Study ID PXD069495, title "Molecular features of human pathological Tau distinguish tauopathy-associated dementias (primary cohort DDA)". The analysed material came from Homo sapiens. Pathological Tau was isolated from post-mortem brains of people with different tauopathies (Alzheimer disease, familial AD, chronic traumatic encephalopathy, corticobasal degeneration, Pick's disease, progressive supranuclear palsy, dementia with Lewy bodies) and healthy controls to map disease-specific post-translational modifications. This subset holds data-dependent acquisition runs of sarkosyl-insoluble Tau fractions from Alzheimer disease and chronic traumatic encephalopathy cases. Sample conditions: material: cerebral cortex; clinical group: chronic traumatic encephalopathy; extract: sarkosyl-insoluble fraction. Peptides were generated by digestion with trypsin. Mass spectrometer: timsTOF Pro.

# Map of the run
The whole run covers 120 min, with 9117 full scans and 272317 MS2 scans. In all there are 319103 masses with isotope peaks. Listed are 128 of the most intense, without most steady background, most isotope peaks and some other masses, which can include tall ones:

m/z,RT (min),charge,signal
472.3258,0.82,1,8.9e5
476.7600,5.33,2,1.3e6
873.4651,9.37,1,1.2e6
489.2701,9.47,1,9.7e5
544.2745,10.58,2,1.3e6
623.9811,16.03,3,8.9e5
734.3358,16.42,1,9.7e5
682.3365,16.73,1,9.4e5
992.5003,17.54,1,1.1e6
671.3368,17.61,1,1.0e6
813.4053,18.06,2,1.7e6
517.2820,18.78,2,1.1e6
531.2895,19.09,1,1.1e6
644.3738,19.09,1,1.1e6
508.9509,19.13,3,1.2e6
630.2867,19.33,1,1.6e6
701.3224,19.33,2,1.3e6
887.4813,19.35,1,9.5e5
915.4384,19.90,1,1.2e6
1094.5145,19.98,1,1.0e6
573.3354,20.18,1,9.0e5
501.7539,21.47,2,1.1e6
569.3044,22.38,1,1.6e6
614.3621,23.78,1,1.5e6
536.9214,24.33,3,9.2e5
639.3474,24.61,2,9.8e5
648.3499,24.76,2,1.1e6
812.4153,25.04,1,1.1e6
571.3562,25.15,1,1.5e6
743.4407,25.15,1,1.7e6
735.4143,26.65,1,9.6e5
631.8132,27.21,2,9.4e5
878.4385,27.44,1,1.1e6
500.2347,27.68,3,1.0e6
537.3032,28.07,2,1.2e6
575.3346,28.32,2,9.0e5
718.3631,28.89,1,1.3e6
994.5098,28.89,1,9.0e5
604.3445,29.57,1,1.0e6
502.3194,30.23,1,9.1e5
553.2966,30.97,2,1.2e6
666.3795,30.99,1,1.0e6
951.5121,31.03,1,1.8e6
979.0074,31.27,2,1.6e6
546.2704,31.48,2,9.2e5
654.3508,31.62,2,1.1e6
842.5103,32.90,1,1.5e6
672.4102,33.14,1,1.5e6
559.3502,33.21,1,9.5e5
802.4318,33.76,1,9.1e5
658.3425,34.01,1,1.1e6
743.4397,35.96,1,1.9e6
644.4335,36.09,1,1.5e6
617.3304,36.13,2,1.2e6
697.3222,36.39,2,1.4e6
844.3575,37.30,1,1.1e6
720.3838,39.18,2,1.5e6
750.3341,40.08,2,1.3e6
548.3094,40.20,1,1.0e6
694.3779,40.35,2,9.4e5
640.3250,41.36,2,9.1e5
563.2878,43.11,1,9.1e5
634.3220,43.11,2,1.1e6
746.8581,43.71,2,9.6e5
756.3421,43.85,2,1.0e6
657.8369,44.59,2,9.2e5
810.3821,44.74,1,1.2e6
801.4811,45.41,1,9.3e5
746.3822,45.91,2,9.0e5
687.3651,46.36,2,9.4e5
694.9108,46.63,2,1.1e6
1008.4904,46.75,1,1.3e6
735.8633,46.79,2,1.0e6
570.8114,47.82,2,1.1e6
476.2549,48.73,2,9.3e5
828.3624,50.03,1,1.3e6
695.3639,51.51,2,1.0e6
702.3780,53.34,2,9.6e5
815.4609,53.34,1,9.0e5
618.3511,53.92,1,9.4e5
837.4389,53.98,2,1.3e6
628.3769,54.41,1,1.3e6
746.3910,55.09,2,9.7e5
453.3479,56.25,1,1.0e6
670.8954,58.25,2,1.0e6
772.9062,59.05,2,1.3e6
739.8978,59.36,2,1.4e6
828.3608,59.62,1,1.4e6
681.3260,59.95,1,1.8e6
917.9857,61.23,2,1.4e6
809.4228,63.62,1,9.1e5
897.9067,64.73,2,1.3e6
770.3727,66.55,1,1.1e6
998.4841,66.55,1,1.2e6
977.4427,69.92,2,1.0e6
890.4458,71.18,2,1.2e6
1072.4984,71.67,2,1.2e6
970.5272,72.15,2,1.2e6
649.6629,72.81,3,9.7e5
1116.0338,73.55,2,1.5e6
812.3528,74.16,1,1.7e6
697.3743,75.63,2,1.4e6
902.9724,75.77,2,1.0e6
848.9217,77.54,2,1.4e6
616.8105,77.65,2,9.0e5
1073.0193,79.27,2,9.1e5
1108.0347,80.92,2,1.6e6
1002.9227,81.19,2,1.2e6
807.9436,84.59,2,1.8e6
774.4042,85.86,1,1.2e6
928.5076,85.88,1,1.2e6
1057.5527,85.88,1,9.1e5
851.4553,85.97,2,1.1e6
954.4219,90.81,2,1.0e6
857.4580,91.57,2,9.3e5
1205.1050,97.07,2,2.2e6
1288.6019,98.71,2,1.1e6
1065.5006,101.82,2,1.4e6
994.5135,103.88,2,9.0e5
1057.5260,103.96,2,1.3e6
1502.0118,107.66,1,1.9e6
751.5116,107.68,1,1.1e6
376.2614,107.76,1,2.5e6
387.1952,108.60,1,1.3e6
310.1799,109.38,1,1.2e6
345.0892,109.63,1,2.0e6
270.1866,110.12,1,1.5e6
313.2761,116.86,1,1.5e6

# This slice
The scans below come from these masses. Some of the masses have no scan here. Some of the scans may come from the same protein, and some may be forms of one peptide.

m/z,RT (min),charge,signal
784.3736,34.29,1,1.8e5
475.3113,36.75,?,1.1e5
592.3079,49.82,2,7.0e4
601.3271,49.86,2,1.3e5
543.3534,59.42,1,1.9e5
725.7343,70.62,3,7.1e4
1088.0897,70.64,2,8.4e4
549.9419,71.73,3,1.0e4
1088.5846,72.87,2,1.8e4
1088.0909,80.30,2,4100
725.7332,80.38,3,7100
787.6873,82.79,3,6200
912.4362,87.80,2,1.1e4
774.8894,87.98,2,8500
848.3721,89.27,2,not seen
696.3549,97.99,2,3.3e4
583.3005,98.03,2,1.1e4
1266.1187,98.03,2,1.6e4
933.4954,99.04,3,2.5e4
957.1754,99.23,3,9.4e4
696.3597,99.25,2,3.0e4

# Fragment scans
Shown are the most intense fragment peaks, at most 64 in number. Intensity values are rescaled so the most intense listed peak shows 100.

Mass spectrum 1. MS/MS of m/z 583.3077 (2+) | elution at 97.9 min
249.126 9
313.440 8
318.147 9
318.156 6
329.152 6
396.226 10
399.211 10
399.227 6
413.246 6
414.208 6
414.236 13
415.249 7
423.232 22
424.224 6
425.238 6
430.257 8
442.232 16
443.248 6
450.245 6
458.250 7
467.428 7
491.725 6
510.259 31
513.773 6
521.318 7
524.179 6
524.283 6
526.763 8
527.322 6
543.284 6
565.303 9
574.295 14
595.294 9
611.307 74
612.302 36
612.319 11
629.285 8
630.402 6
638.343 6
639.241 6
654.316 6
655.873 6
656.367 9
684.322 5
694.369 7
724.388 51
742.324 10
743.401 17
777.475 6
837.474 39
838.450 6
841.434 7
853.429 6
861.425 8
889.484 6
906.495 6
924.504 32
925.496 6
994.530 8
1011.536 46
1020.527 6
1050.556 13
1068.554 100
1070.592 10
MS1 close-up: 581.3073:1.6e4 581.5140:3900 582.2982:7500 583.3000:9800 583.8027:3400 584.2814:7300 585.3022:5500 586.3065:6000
Top candidate: PGSSLLTSFEK - 99%
From: Dihydropyrimidinase-related protein 1 (CRMP1, Q14194)
Interpreted peaks: 1068.554 [y10+]; 611.307 [y5+]; 724.388 [y6+]; 1011.536 [y9+]; 837.474 [y7+]; 924.504 [y8+]; 510.259 [y4+]; 423.232 [y3+]; 743.401 [b8+]; 442.232 [b5+]; 574.295 [precursor-H2O++]; 1050.556 [y10-H2O+]; 414.236 [a5+]; 656.367 [b7+]; 994.530 [y9-NH3+]; 424.224 [b5-H2O+]; 329.152 [b4+]; 638.343 [b7-H2O+]; 906.495 [y8-H2O+]

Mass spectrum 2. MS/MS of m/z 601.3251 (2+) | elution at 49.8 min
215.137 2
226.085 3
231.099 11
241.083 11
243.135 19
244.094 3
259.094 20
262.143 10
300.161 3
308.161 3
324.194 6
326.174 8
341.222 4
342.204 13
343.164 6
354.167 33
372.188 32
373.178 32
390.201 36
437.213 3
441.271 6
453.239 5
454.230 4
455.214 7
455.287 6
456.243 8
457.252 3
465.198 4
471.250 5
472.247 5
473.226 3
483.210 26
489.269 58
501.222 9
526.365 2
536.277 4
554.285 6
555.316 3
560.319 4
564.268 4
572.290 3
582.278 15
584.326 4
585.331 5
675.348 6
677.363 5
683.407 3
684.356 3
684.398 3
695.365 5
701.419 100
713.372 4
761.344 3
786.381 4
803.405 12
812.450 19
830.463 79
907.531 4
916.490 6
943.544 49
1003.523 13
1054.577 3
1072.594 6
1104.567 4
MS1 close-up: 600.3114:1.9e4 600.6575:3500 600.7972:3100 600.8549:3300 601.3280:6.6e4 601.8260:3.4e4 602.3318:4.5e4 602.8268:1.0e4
Top candidate: EELEVLVQDK - 99%
From: Dihydropyrimidinase-related protein 1 (CRMP1, Q14194)
Interpreted peaks: 701.419 [y6+]; 830.463 [y7+]; 489.269 [y4+]; 943.544 [y8+]; 390.201 [y3+]; 354.167 [b3-H2O+]; 373.178 [y3-NH3+]; 372.188 [y3-H2O+]; 483.210 [b4-H2O+]; 259.094 [b2+]; 812.450 [b7+]; 243.135 [int EL]; 582.278 [b5-H2O+]; 342.204 [y6-H2O++]; 241.083 [b2-H2O+]; 231.099 [a2+]; 262.143 [y2+]; 501.222 [b4+]; 343.164 [int VQD]; 455.287 [int LEVL]; 1072.594 [y9+]; 441.271 [int EVLV]; 472.247 [y4-NH3+]; 695.365 [b6-H2O+]; 585.331 [y5-NH3+]; 471.250 [y4-H2O+]; 341.222 [int LVQ]; 713.372 [b6+]; 684.398 [y6-NH3+]; 1054.577 [y9-H2O+]; 683.407 [y6-H2O+]; 244.094 [int QD]; 473.226 [a4+]
Apparently also in the isolation window: VTSIQDWVQK (2+, m/z 602.32): 560.319 [y4+]; 675.348 [y5+]; 803.405 [y6+]; 916.490 [y7+]; 1003.523 [y8+]; 1104.567 [y9+]

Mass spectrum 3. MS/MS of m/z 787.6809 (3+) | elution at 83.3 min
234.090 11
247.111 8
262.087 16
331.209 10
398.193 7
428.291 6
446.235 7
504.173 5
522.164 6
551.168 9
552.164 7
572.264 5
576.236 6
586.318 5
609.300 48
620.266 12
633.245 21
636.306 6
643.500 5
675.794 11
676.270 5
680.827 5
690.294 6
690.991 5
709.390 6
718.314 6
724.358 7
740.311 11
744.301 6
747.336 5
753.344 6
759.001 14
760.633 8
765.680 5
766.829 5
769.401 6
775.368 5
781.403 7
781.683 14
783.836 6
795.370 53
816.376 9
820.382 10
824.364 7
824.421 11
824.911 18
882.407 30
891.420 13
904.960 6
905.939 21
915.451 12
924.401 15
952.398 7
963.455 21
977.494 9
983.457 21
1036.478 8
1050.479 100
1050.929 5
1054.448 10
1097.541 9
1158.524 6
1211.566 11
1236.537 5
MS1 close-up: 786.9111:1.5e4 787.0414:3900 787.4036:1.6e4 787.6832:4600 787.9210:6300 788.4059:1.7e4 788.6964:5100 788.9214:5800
Top candidate: SC(+71.04)C(+71.04)DYSLHVDITSWYDGVR - 99%
From: Dihydropyrimidinase-related protein 1 (CRMP1, Q14194)
Interpreted peaks: 1050.479 [y17++]; 795.370 [y6+]; 609.300 [y5+]; 882.407 [y7+]; 963.455 [y16++]; 633.245 [b10++]; 983.457 [y8+]; 905.939 [y15++]; 262.087 [b2+]; 781.683 [precursor-H2O+++]; 740.311 [b12++]; 824.421 [y14++]; 1211.566 [y10+]; 234.090 [a2+]; 331.209 [y3+]; 551.168 [b4+]; 446.235 [y4+]; 398.193 [y6++]; 724.358 [y12++]; 783.836 [b13++]

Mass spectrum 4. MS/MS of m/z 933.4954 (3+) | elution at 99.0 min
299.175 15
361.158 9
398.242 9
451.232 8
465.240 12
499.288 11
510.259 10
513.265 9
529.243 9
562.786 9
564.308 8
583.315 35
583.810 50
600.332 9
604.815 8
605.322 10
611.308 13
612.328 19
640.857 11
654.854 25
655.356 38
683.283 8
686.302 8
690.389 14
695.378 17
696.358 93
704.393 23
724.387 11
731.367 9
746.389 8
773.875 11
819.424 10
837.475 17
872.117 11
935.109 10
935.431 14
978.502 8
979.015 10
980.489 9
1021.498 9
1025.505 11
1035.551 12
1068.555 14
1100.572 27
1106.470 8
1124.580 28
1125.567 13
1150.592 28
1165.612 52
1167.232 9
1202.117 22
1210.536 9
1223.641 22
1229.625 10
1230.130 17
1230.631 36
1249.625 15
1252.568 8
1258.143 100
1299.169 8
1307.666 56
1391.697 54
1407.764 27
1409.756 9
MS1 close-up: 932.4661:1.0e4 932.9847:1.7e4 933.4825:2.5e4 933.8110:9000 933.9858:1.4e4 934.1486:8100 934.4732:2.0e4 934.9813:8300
Against scan 1, this peptide measures about 1632.86 Da heavier. Shared peaks include scan 1's y4+, y5+, y6+, y7+ and y10+.
Top candidate: ALVGGTTMIIDHVVPEPGSSLLTSFEK - 99%
From: Dihydropyrimidinase-related protein 1 (CRMP1, Q14194)
Interpreted peaks: 1258.143 [y24++]; 696.358 [y13++]; 1307.666 [y25++]; 1391.697 [y13+]; 1165.612 [y11+]; 655.356 [b13++ 13C]; 1230.631 [y23++ 13C2]; 583.315 [y11++]; 1150.592 [y21++]; 1407.764 [b14+]; 654.854 [b13++]; 704.393 [b14++]; 1230.130 [y23++ 13C]; 837.475 [y7+]; 695.378 [b14-H2O++]; 1249.625 [y24-NH3++]; 1068.555 [y10+]; 611.308 [y5+]; 499.288 [b6+]; 724.387 [y6+]; 872.117 [y25+++]; 510.259 [y4+]; 1229.625 [y23++]; 605.322 [b12++]; 600.332 [b7+]; 398.242 [b5+]; 731.367 [b8+]; 451.232 [int DHVV]; 1299.169 [y25-NH3++]

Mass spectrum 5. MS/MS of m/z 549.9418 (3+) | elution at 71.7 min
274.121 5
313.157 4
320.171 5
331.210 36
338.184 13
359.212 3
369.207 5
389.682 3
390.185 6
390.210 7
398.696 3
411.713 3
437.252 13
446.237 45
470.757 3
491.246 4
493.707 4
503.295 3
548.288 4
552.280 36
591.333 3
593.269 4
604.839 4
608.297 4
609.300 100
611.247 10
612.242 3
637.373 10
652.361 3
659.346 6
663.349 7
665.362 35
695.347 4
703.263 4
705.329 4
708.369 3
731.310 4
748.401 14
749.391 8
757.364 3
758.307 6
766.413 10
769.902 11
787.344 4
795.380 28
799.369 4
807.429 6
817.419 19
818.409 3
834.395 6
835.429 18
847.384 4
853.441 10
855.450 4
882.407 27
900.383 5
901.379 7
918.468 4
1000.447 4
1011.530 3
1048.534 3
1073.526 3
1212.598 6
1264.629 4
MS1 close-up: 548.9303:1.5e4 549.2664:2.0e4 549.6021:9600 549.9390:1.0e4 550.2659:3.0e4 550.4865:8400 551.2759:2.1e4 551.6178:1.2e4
Relative to scan 3, this peptide measures about 713.22 Da lighter. Recurring here: that scan's y3+, y4+, y5+, y6+ and y7+.
Top candidate: SLHVDITSWYDGVR - 99%
From: Dihydropyrimidinase-related protein 1 (CRMP1, Q14194)
Interpreted peaks: 609.300 [y5+]; 446.237 [y4+]; 552.280 [b5+]; 331.210 [y3+]; 665.362 [b6+]; 795.380 [y6+]; 882.407 [y7+]; 835.429 [b8-H2O+]; 748.401 [b7-H2O+]; 437.252 [b4+]; 338.184 [b3+]; 766.413 [b7+]; 637.373 [a6+]; 853.441 [b8+]; 274.121 [int SW]; 320.171 [b3-H2O+]; 389.682 [y6-NH3++]

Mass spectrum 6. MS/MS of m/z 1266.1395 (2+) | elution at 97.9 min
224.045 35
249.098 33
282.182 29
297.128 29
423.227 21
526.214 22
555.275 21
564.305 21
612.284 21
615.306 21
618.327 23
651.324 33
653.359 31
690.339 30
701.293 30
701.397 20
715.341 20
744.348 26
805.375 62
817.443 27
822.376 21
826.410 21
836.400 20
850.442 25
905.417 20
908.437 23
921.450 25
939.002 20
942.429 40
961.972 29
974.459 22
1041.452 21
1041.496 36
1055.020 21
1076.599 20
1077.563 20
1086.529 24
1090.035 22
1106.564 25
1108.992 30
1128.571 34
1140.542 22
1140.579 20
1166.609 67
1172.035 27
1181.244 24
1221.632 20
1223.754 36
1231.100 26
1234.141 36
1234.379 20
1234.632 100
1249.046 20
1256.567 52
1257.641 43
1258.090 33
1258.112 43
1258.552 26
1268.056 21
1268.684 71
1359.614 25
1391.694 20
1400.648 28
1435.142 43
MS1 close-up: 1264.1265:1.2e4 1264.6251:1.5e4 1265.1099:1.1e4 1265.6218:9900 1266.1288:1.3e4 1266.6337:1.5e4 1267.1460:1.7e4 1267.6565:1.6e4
Top candidate: no reliable match

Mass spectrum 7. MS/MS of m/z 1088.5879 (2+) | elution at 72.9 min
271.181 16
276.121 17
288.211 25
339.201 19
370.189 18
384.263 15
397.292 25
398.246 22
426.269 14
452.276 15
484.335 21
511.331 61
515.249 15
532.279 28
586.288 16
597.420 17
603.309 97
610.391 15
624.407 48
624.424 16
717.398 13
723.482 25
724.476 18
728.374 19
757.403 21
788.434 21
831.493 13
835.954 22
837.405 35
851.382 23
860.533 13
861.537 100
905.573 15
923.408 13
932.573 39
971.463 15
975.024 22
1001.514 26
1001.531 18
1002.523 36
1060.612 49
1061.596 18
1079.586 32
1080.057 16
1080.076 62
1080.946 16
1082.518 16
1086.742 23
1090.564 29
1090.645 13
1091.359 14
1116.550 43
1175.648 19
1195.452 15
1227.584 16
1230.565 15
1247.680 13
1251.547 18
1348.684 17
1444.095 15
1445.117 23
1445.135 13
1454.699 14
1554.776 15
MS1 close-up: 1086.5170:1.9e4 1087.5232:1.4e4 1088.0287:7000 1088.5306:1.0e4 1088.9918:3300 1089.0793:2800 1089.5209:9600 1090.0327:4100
Top candidate: GLGAVILVHAEN(+0.98)GDLIAQEQK - 95%
From: Dihydropyrimidinase-related protein 1 (CRMP1, Q14194)
Interpreted peaks: 603.309 [y5+]; 1080.076 [precursor-NH3++]; 511.331 [b6+]; 1060.612 [b11+]; 624.407 [b7+]; 1116.550 [y10+]; 1079.586 [precursor-H2O++]; 532.279 [y4+]; 723.482 [b8+]; 398.246 [b5+]; 975.024 [y18++]; 1175.648 [b12+]; 1001.531 [y9+]; 1227.584 [y11-H2O+]; 586.288 [y5-NH3+]; 515.249 [y4-NH3+]; 860.533 [b9+]

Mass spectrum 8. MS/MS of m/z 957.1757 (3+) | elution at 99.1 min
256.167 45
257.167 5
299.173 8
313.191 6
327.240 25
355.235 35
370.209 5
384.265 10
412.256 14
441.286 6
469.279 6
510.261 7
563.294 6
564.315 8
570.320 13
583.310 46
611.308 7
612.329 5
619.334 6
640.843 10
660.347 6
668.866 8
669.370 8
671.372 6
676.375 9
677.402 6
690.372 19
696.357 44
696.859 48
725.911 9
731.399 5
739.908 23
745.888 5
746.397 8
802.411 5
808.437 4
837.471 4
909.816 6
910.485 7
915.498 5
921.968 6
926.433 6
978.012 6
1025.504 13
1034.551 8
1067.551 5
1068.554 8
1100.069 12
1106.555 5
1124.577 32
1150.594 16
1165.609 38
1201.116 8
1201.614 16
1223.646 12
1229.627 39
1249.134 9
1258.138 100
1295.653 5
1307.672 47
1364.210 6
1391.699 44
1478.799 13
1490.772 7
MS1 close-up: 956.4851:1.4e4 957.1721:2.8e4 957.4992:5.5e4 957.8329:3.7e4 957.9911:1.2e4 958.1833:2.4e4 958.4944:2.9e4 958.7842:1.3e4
Relative to scan 4, this peptide measures about 71.04 Da heavier. Shared peaks include scan 4's y11+, y11++, y13+, y13++, y21++, y23++, y24++ and y25++. Moved by the same mass, divided by the ion's charge: that scan's b5+ to 469.279 (b6+ here), b6+ to 570.320 (b7+ here), b7+ to 671.372 (b8+ here), b8+ to 802.411 (b9+ here), b12++ to 640.843 (b13++ here).
Top candidate: AALVGGTTMIIDHVVPEPGSSLLTSFEK - 99%
From: Dihydropyrimidinase-related protein 1 (CRMP1, Q14194)
Interpreted peaks: 1258.138 [y24++]; 696.859 [y13++ 13C]; 1307.672 [y25++]; 583.310 [y11++]; 256.167 [b3+]; 696.357 [y13++]; 1391.699 [y13+]; 1229.627 [y23++]; 1165.609 [y11+]; 355.235 [b4+]; 327.240 [a4+]; 739.908 [b15++]; 690.372 [b14++]; 1201.614 [y22++ 13C]; 1150.594 [y21++]; 412.256 [b5+]; 1478.799 [b15+]; 570.320 [b7+]; 1100.069 [y20++]; 640.843 [b13++]; 1249.134 [y24-H2O++]; 1068.554 [y10+]; 1034.551 [y19++]; 746.397 [y14++ 13C]; 1201.116 [y22++]; 611.308 [y5+]; 1490.772 [y14+]; 510.261 [y4+]; 1364.210 [y26++]; 469.279 [b6+]; 909.816 [y26+++]; 671.372 [b8+]; 978.012 [y18++]; 745.888 [y14++]; 915.498 [b10+]; 802.411 [b9+]; 837.471 [y7+]

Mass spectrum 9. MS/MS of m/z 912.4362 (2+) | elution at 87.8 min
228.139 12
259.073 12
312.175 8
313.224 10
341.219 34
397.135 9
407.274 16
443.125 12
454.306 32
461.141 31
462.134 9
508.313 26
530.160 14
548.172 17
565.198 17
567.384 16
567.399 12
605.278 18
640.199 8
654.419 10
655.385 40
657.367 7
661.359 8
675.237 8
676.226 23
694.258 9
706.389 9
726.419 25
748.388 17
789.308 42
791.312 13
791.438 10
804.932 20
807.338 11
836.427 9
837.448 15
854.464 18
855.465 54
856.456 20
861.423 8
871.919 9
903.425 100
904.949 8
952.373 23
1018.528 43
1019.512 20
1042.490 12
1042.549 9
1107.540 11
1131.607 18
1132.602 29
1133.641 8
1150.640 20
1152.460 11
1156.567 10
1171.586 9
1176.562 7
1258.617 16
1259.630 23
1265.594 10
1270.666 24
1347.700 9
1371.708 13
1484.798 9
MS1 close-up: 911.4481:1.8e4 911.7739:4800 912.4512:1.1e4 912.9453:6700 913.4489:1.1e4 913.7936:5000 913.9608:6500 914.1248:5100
Top candidate: QM(+15.99)SDSQLYEAFTFLK - 99%
From: Dihydropyrimidinase-related protein 1 (CRMP1, Q14194)
Interpreted peaks: 903.425 [precursor-H2O++]; 855.465 [y7+]; 1018.528 [y8+]; 789.308 [b7-NH3+]; 655.385 [y5+]; 461.141 [b4-NH3+]; 508.313 [y4+]; 726.419 [y6+]; 676.226 [b6-NH3+]; 952.373 [b8-NH3+]; 1131.607 [y9+]; 548.172 [b5-NH3+]; 565.198 [b5+]; 837.448 [y7-H2O+]; 259.073 [b2-NH3+]; 1152.460 [b10-NH3+]; 675.237 [b6-H2O+]

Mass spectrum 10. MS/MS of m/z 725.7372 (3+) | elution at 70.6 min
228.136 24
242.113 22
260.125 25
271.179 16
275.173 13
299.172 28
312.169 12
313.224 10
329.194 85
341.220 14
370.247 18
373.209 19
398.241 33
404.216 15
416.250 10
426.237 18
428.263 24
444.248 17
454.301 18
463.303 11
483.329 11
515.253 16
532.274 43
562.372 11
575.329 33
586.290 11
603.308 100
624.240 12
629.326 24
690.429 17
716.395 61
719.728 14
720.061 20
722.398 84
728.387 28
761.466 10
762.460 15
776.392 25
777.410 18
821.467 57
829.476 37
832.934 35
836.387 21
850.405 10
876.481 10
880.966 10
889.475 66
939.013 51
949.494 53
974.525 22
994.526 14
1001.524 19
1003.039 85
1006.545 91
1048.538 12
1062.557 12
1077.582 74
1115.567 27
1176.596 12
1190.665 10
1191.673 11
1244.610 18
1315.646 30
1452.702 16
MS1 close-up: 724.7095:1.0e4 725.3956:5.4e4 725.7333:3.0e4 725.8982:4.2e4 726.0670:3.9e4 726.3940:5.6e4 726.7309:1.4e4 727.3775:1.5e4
Compared with scan 7, this peptide measures about 0.97 Da lighter. Recurring here: scan 7's b5+, y4+, y5+ and y9+. Shifted by that mass, divided by the ion's charge: that scan's y10+ to 1115.567, y18++ to 974.525.
Top candidate: GLGAVILVHAENGDLIAQEQK - 99%
From: Dihydropyrimidinase-related protein 1 (CRMP1, Q14194)
Interpreted peaks: 603.308 [y5+]; 1003.039 [y19++]; 889.475 [y16++]; 716.395 [y6+]; 939.013 [y17++]; 532.274 [y4+]; 829.476 [y7+]; 832.934 [y15++]; 398.241 [b5+]; 1315.646 [y12+]; 299.172 [b4+]; 1115.567 [y10+]; 776.392 [y14++]; 228.136 [b3+]; 974.525 [y18++]; 720.061 [precursor-NH3+++]; 1001.524 [y9+]; 370.247 [a5+]; 1244.610 [y11+]; 515.253 [y4-NH3+]; 1452.702 [y13+]; 404.216 [y3+]; 994.526 [y19-NH3++]; 341.220 [int LGAV]; 719.728 [precursor-H2O+++]; 275.173 [y2+]; 586.290 [y5-NH3+]; 463.303 [int ILVH]; 880.966 [y16-NH3++]

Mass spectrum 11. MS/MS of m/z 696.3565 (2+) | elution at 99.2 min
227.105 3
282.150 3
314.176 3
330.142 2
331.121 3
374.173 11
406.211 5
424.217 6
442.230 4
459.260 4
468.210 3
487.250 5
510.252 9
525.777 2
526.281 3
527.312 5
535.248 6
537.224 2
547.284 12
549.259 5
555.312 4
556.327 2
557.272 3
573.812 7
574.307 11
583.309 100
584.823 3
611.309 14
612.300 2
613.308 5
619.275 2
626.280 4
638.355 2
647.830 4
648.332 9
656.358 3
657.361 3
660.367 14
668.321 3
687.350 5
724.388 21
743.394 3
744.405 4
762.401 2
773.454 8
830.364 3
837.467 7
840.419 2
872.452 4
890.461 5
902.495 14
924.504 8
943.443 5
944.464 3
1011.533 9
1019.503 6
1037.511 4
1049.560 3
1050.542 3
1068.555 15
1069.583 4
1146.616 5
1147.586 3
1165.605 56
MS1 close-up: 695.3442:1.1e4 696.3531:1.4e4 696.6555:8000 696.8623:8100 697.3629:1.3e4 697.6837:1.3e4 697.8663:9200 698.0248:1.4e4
Compared with scan 1, this peptide measures about 226.10 Da heavier. The peaks in common include that scan's y4+, y5+, y6+, y7+, y8+, y9+ and y10+. Moved by the same mass: scan 1's b5+ to 668.321 (b7+ here).
Top candidate: PEPGSSLLTSFEK - 99%
From: Dihydropyrimidinase-related protein 1 (CRMP1, Q14194)
Interpreted peaks: 583.309 [y11++]; 1165.605 [y11+]; 724.388 [y6+]; 1068.555 [y10+]; 611.309 [y5+]; 574.307 [y11-H2O++]; 510.252 [y4+]; 1011.533 [y9+]; 924.504 [y8+]; 837.467 [y7+]; 687.350 [precursor-H2O++]; 442.230 [int PGSSL]; 555.312 [int PGSSLL]; 647.830 [y12++]; 468.210 [b5+]; 1147.586 [y11-H2O+]; 1050.542 [y10-H2O+]; 668.321 [b7+]; 526.281 [y10-H2O++ 13C]; 227.105 [b2+]; 525.777 [y10-H2O++]; 537.224 [b6-H2O+]

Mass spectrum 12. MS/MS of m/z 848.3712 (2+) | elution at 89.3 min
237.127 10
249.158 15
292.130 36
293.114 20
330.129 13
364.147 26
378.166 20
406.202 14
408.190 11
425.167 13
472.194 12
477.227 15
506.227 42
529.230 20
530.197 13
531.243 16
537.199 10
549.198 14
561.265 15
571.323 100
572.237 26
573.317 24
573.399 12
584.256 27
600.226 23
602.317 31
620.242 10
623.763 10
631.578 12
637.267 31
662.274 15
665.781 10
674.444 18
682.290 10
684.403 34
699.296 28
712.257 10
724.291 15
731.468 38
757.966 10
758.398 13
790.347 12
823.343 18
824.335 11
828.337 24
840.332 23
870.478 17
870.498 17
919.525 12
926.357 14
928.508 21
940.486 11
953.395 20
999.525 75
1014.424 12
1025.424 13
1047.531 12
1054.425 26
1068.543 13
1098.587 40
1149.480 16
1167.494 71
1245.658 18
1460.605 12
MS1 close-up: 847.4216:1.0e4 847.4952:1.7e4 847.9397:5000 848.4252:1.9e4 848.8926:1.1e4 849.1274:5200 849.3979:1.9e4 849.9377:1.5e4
Top candidate: DVYQMSDSQLYEAF - 99%
From: Dihydropyrimidinase-related protein 1 (CRMP1, Q14194)
Interpreted peaks: 1167.494 [b10+]; 506.227 [b4+]; 637.267 [b5+]; 1054.425 [b9+]; 378.166 [b3+]; 529.230 [y4+]; 1149.480 [b10-H2O+]; 724.291 [b6+]; 926.357 [b8+]; 237.127 [y2+]; 620.242 [b5-NH3+]

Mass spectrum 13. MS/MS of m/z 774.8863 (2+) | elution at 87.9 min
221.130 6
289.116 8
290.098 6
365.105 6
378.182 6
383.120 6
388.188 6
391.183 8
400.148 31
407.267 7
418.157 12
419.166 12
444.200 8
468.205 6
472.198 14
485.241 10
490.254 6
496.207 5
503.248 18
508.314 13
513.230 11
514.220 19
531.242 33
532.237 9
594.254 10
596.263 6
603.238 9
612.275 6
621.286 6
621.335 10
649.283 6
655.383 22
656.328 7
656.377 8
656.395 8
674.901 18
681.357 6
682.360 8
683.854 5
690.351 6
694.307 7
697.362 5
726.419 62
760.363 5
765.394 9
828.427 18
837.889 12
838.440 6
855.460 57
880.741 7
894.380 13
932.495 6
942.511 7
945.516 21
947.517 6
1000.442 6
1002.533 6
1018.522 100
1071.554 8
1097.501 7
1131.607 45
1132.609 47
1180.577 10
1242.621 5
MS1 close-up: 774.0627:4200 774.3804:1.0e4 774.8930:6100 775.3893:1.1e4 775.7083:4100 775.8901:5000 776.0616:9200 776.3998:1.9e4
Against scan 9, this peptide measures about 275.10 Da lighter. Recurring here: scan 9's y4+, y5+, y6+, y7+, y8+ and y9+. Moved by the same mass: that scan's b5+ to 290.098 (b3+ here).
Top candidate: SDSQLYEAFTFLK - 99%
From: Dihydropyrimidinase-related protein 1 (CRMP1, Q14194)
Interpreted peaks: 1018.522 [y8+]; 726.419 [y6+]; 855.460 [y7+]; 1132.609 [y9+ 13C]; 1131.607 [y9+]; 531.242 [b5+]; 400.148 [b4-H2O+]; 655.383 [y5+]; 514.220 [b5-NH3+]; 503.248 [a5+]; 894.380 [b8+]; 508.314 [y4+]; 418.157 [b4+]; 513.230 [b5-H2O+]; 621.335 [y10-H2O++]; 694.307 [b6+]; 407.267 [y3+]; 290.098 [b3+]; 838.440 [y7-NH3+]

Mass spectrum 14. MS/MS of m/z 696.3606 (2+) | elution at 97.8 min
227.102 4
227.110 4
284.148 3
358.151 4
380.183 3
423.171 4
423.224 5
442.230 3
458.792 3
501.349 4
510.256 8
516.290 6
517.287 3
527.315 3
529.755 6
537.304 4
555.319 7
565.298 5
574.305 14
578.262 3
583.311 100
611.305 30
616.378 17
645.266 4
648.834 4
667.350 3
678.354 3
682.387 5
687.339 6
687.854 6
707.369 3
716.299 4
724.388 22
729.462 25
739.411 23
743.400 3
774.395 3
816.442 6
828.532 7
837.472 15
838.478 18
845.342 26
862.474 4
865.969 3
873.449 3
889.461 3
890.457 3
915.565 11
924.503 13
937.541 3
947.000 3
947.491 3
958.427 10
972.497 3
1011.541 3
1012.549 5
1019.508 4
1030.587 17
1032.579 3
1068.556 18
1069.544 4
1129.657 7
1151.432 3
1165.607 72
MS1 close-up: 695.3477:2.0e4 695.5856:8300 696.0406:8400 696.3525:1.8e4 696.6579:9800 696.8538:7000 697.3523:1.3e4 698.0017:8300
Same precursor as scan 11. The peaks in common include scan 11's y5+, y6+, y7+, y8+, y9+, y10+, y11+ and y11++.
Top candidate: PEPGSSLLTSFEK - 99%
From: Dihydropyrimidinase-related protein 1 (CRMP1, Q14194)
Interpreted peaks: 583.311 [y11++]; 1165.607 [y11+]; 611.305 [y5+]; 724.388 [y6+]; 1068.556 [y10+]; 837.472 [y7+]; 574.305 [y11-H2O++]; 924.503 [y8+]; 510.256 [y4+]; 423.224 [y3+]; 227.102 [b2+]; 1011.541 [y9+]; 707.369 [y6-NH3+]; 442.230 [int PGSSL]

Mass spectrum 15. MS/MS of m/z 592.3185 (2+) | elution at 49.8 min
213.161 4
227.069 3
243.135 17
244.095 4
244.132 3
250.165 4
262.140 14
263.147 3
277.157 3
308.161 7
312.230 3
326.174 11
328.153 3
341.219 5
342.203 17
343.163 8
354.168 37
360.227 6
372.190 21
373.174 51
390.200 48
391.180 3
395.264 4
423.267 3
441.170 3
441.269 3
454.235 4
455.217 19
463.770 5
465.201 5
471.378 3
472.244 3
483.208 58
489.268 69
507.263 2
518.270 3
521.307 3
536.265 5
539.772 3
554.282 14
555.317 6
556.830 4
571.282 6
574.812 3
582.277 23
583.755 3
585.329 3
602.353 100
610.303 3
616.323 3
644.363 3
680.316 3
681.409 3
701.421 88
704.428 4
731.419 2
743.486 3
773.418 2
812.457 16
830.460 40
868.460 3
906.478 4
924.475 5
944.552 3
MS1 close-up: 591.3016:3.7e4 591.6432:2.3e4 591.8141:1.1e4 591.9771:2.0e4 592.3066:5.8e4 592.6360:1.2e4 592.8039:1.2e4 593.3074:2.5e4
Against scan 2, this peptide measures about 18.01 Da lighter. Shared peaks include scan 2's y2+, y3+, y4+, y6+ and y7+. Shifted by that mass: that scan's b4+ to 483.208.
Top candidate: (-18.01)-EELEVLVQDK - 75%; else something unlisted - 25%
From: Dihydropyrimidinase-related protein 1 (CRMP1, Q14194), if the peptide is right
Interpreted peaks: 602.353 [y5+]; 701.421 [y6+]; 489.268 [y4+]; 483.208 [b4+]; 373.174 [y3-NH3+]; 390.200 [y3+]; 830.460 [y7+]; 354.168 [b3+]; 582.277 [b5+]; 372.190 [y3-H2O+]; 455.217 [a4+]; 243.135 [int EL]; 342.203 [int LEV]; 812.457 [y7-H2O+]; 554.282 [a5+]; 262.140 [y2+]; 326.174 [a3+]; 343.163 [int VQD]; 341.219 [int LVQ]; 465.201 [b4-H2O+]; 463.770 [y8-NH3++]; 213.161 [int VL]; 244.095 [int QD]; 244.132 [y2-H2O+]; 441.269 [int EVLV]; 312.230 [int VLV]; 472.244 [y4-NH3+]; 585.329 [y5-NH3+]

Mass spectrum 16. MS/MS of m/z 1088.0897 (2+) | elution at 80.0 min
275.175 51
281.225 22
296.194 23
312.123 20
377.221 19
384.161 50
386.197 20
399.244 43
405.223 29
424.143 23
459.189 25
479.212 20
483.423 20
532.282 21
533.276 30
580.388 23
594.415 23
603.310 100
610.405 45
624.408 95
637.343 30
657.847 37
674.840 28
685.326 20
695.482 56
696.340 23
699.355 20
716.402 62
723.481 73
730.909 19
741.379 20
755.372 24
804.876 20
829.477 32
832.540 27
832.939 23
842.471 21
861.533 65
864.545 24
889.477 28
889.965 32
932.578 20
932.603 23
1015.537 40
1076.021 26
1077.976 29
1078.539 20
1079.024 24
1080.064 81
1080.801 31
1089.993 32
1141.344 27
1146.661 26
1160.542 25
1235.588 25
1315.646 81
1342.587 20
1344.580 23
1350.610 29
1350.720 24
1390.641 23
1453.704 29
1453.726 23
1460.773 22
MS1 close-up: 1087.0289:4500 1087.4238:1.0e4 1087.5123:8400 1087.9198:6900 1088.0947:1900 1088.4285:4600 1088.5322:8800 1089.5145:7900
The same neutral mass as scan 10, at another charge, but 9 min later. Shared peaks include scan 10's y2+, y4+, y5+, y6+, y7+, y12+, y15++ and y16++.
Top candidate: GLGAVILVHAENGDLIAQEQK - 99%
From: Dihydropyrimidinase-related protein 1 (CRMP1, Q14194)
Interpreted peaks: 603.310 [y5+]; 624.408 [b7+]; 1315.646 [y12+]; 723.481 [b8+]; 716.402 [y6+]; 695.482 [a8+]; 275.175 [y2+]; 829.477 [y7+]; 889.477 [y16++]; 832.939 [y15++]; 532.282 [y4+]; 386.197 [y3-H2O+]; 699.355 [y6-NH3+]

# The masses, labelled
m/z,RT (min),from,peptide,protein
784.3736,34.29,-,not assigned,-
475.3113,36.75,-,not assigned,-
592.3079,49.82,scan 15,(-18.01)-EELEVLVQDK (uncertain),"CRMP1, if the peptide is right"
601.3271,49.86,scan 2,EELEVLVQDK,CRMP1
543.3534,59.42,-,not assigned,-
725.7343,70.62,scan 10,GLGAVILVHAENGDLIAQEQK,CRMP1
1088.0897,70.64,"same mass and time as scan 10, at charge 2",GLGAVILVHAENGDLIAQEQK,CRMP1
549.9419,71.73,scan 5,SLHVDITSWYDGVR,CRMP1
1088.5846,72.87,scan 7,GLGAVILVHAEN(+0.98)GDLIAQEQK,CRMP1
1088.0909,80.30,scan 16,GLGAVILVHAENGDLIAQEQK,CRMP1
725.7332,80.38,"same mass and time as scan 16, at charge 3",GLGAVILVHAENGDLIAQEQK,CRMP1
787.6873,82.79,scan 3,SC(+71.04)C(+71.04)DYSLHVDITSWYDGVR,CRMP1
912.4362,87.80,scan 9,QM(+15.99)SDSQLYEAFTFLK,CRMP1
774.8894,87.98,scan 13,SDSQLYEAFTFLK,CRMP1
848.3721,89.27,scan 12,DVYQMSDSQLYEAF,CRMP1
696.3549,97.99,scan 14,PEPGSSLLTSFEK,CRMP1
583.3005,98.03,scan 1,PGSSLLTSFEK,CRMP1
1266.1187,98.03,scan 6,not assigned,-
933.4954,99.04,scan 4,ALVGGTTMIIDHVVPEPGSSLLTSFEK,CRMP1
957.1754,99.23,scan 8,AALVGGTTMIIDHVVPEPGSSLLTSFEK,CRMP1
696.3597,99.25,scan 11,PEPGSSLLTSFEK,CRMP1

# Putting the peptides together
- Scans 1, 2, 3, 4, 5, 7, 8, 9, 10, 11, 12, 13, 14 and 16: 11 peptides of Dihydropyrimidinase-related protein 1 (CRMP1, Q14194). These scans cover residues 95-122, 131-159 and 172-210 of its 572 residues. Scan 15 may belong here too.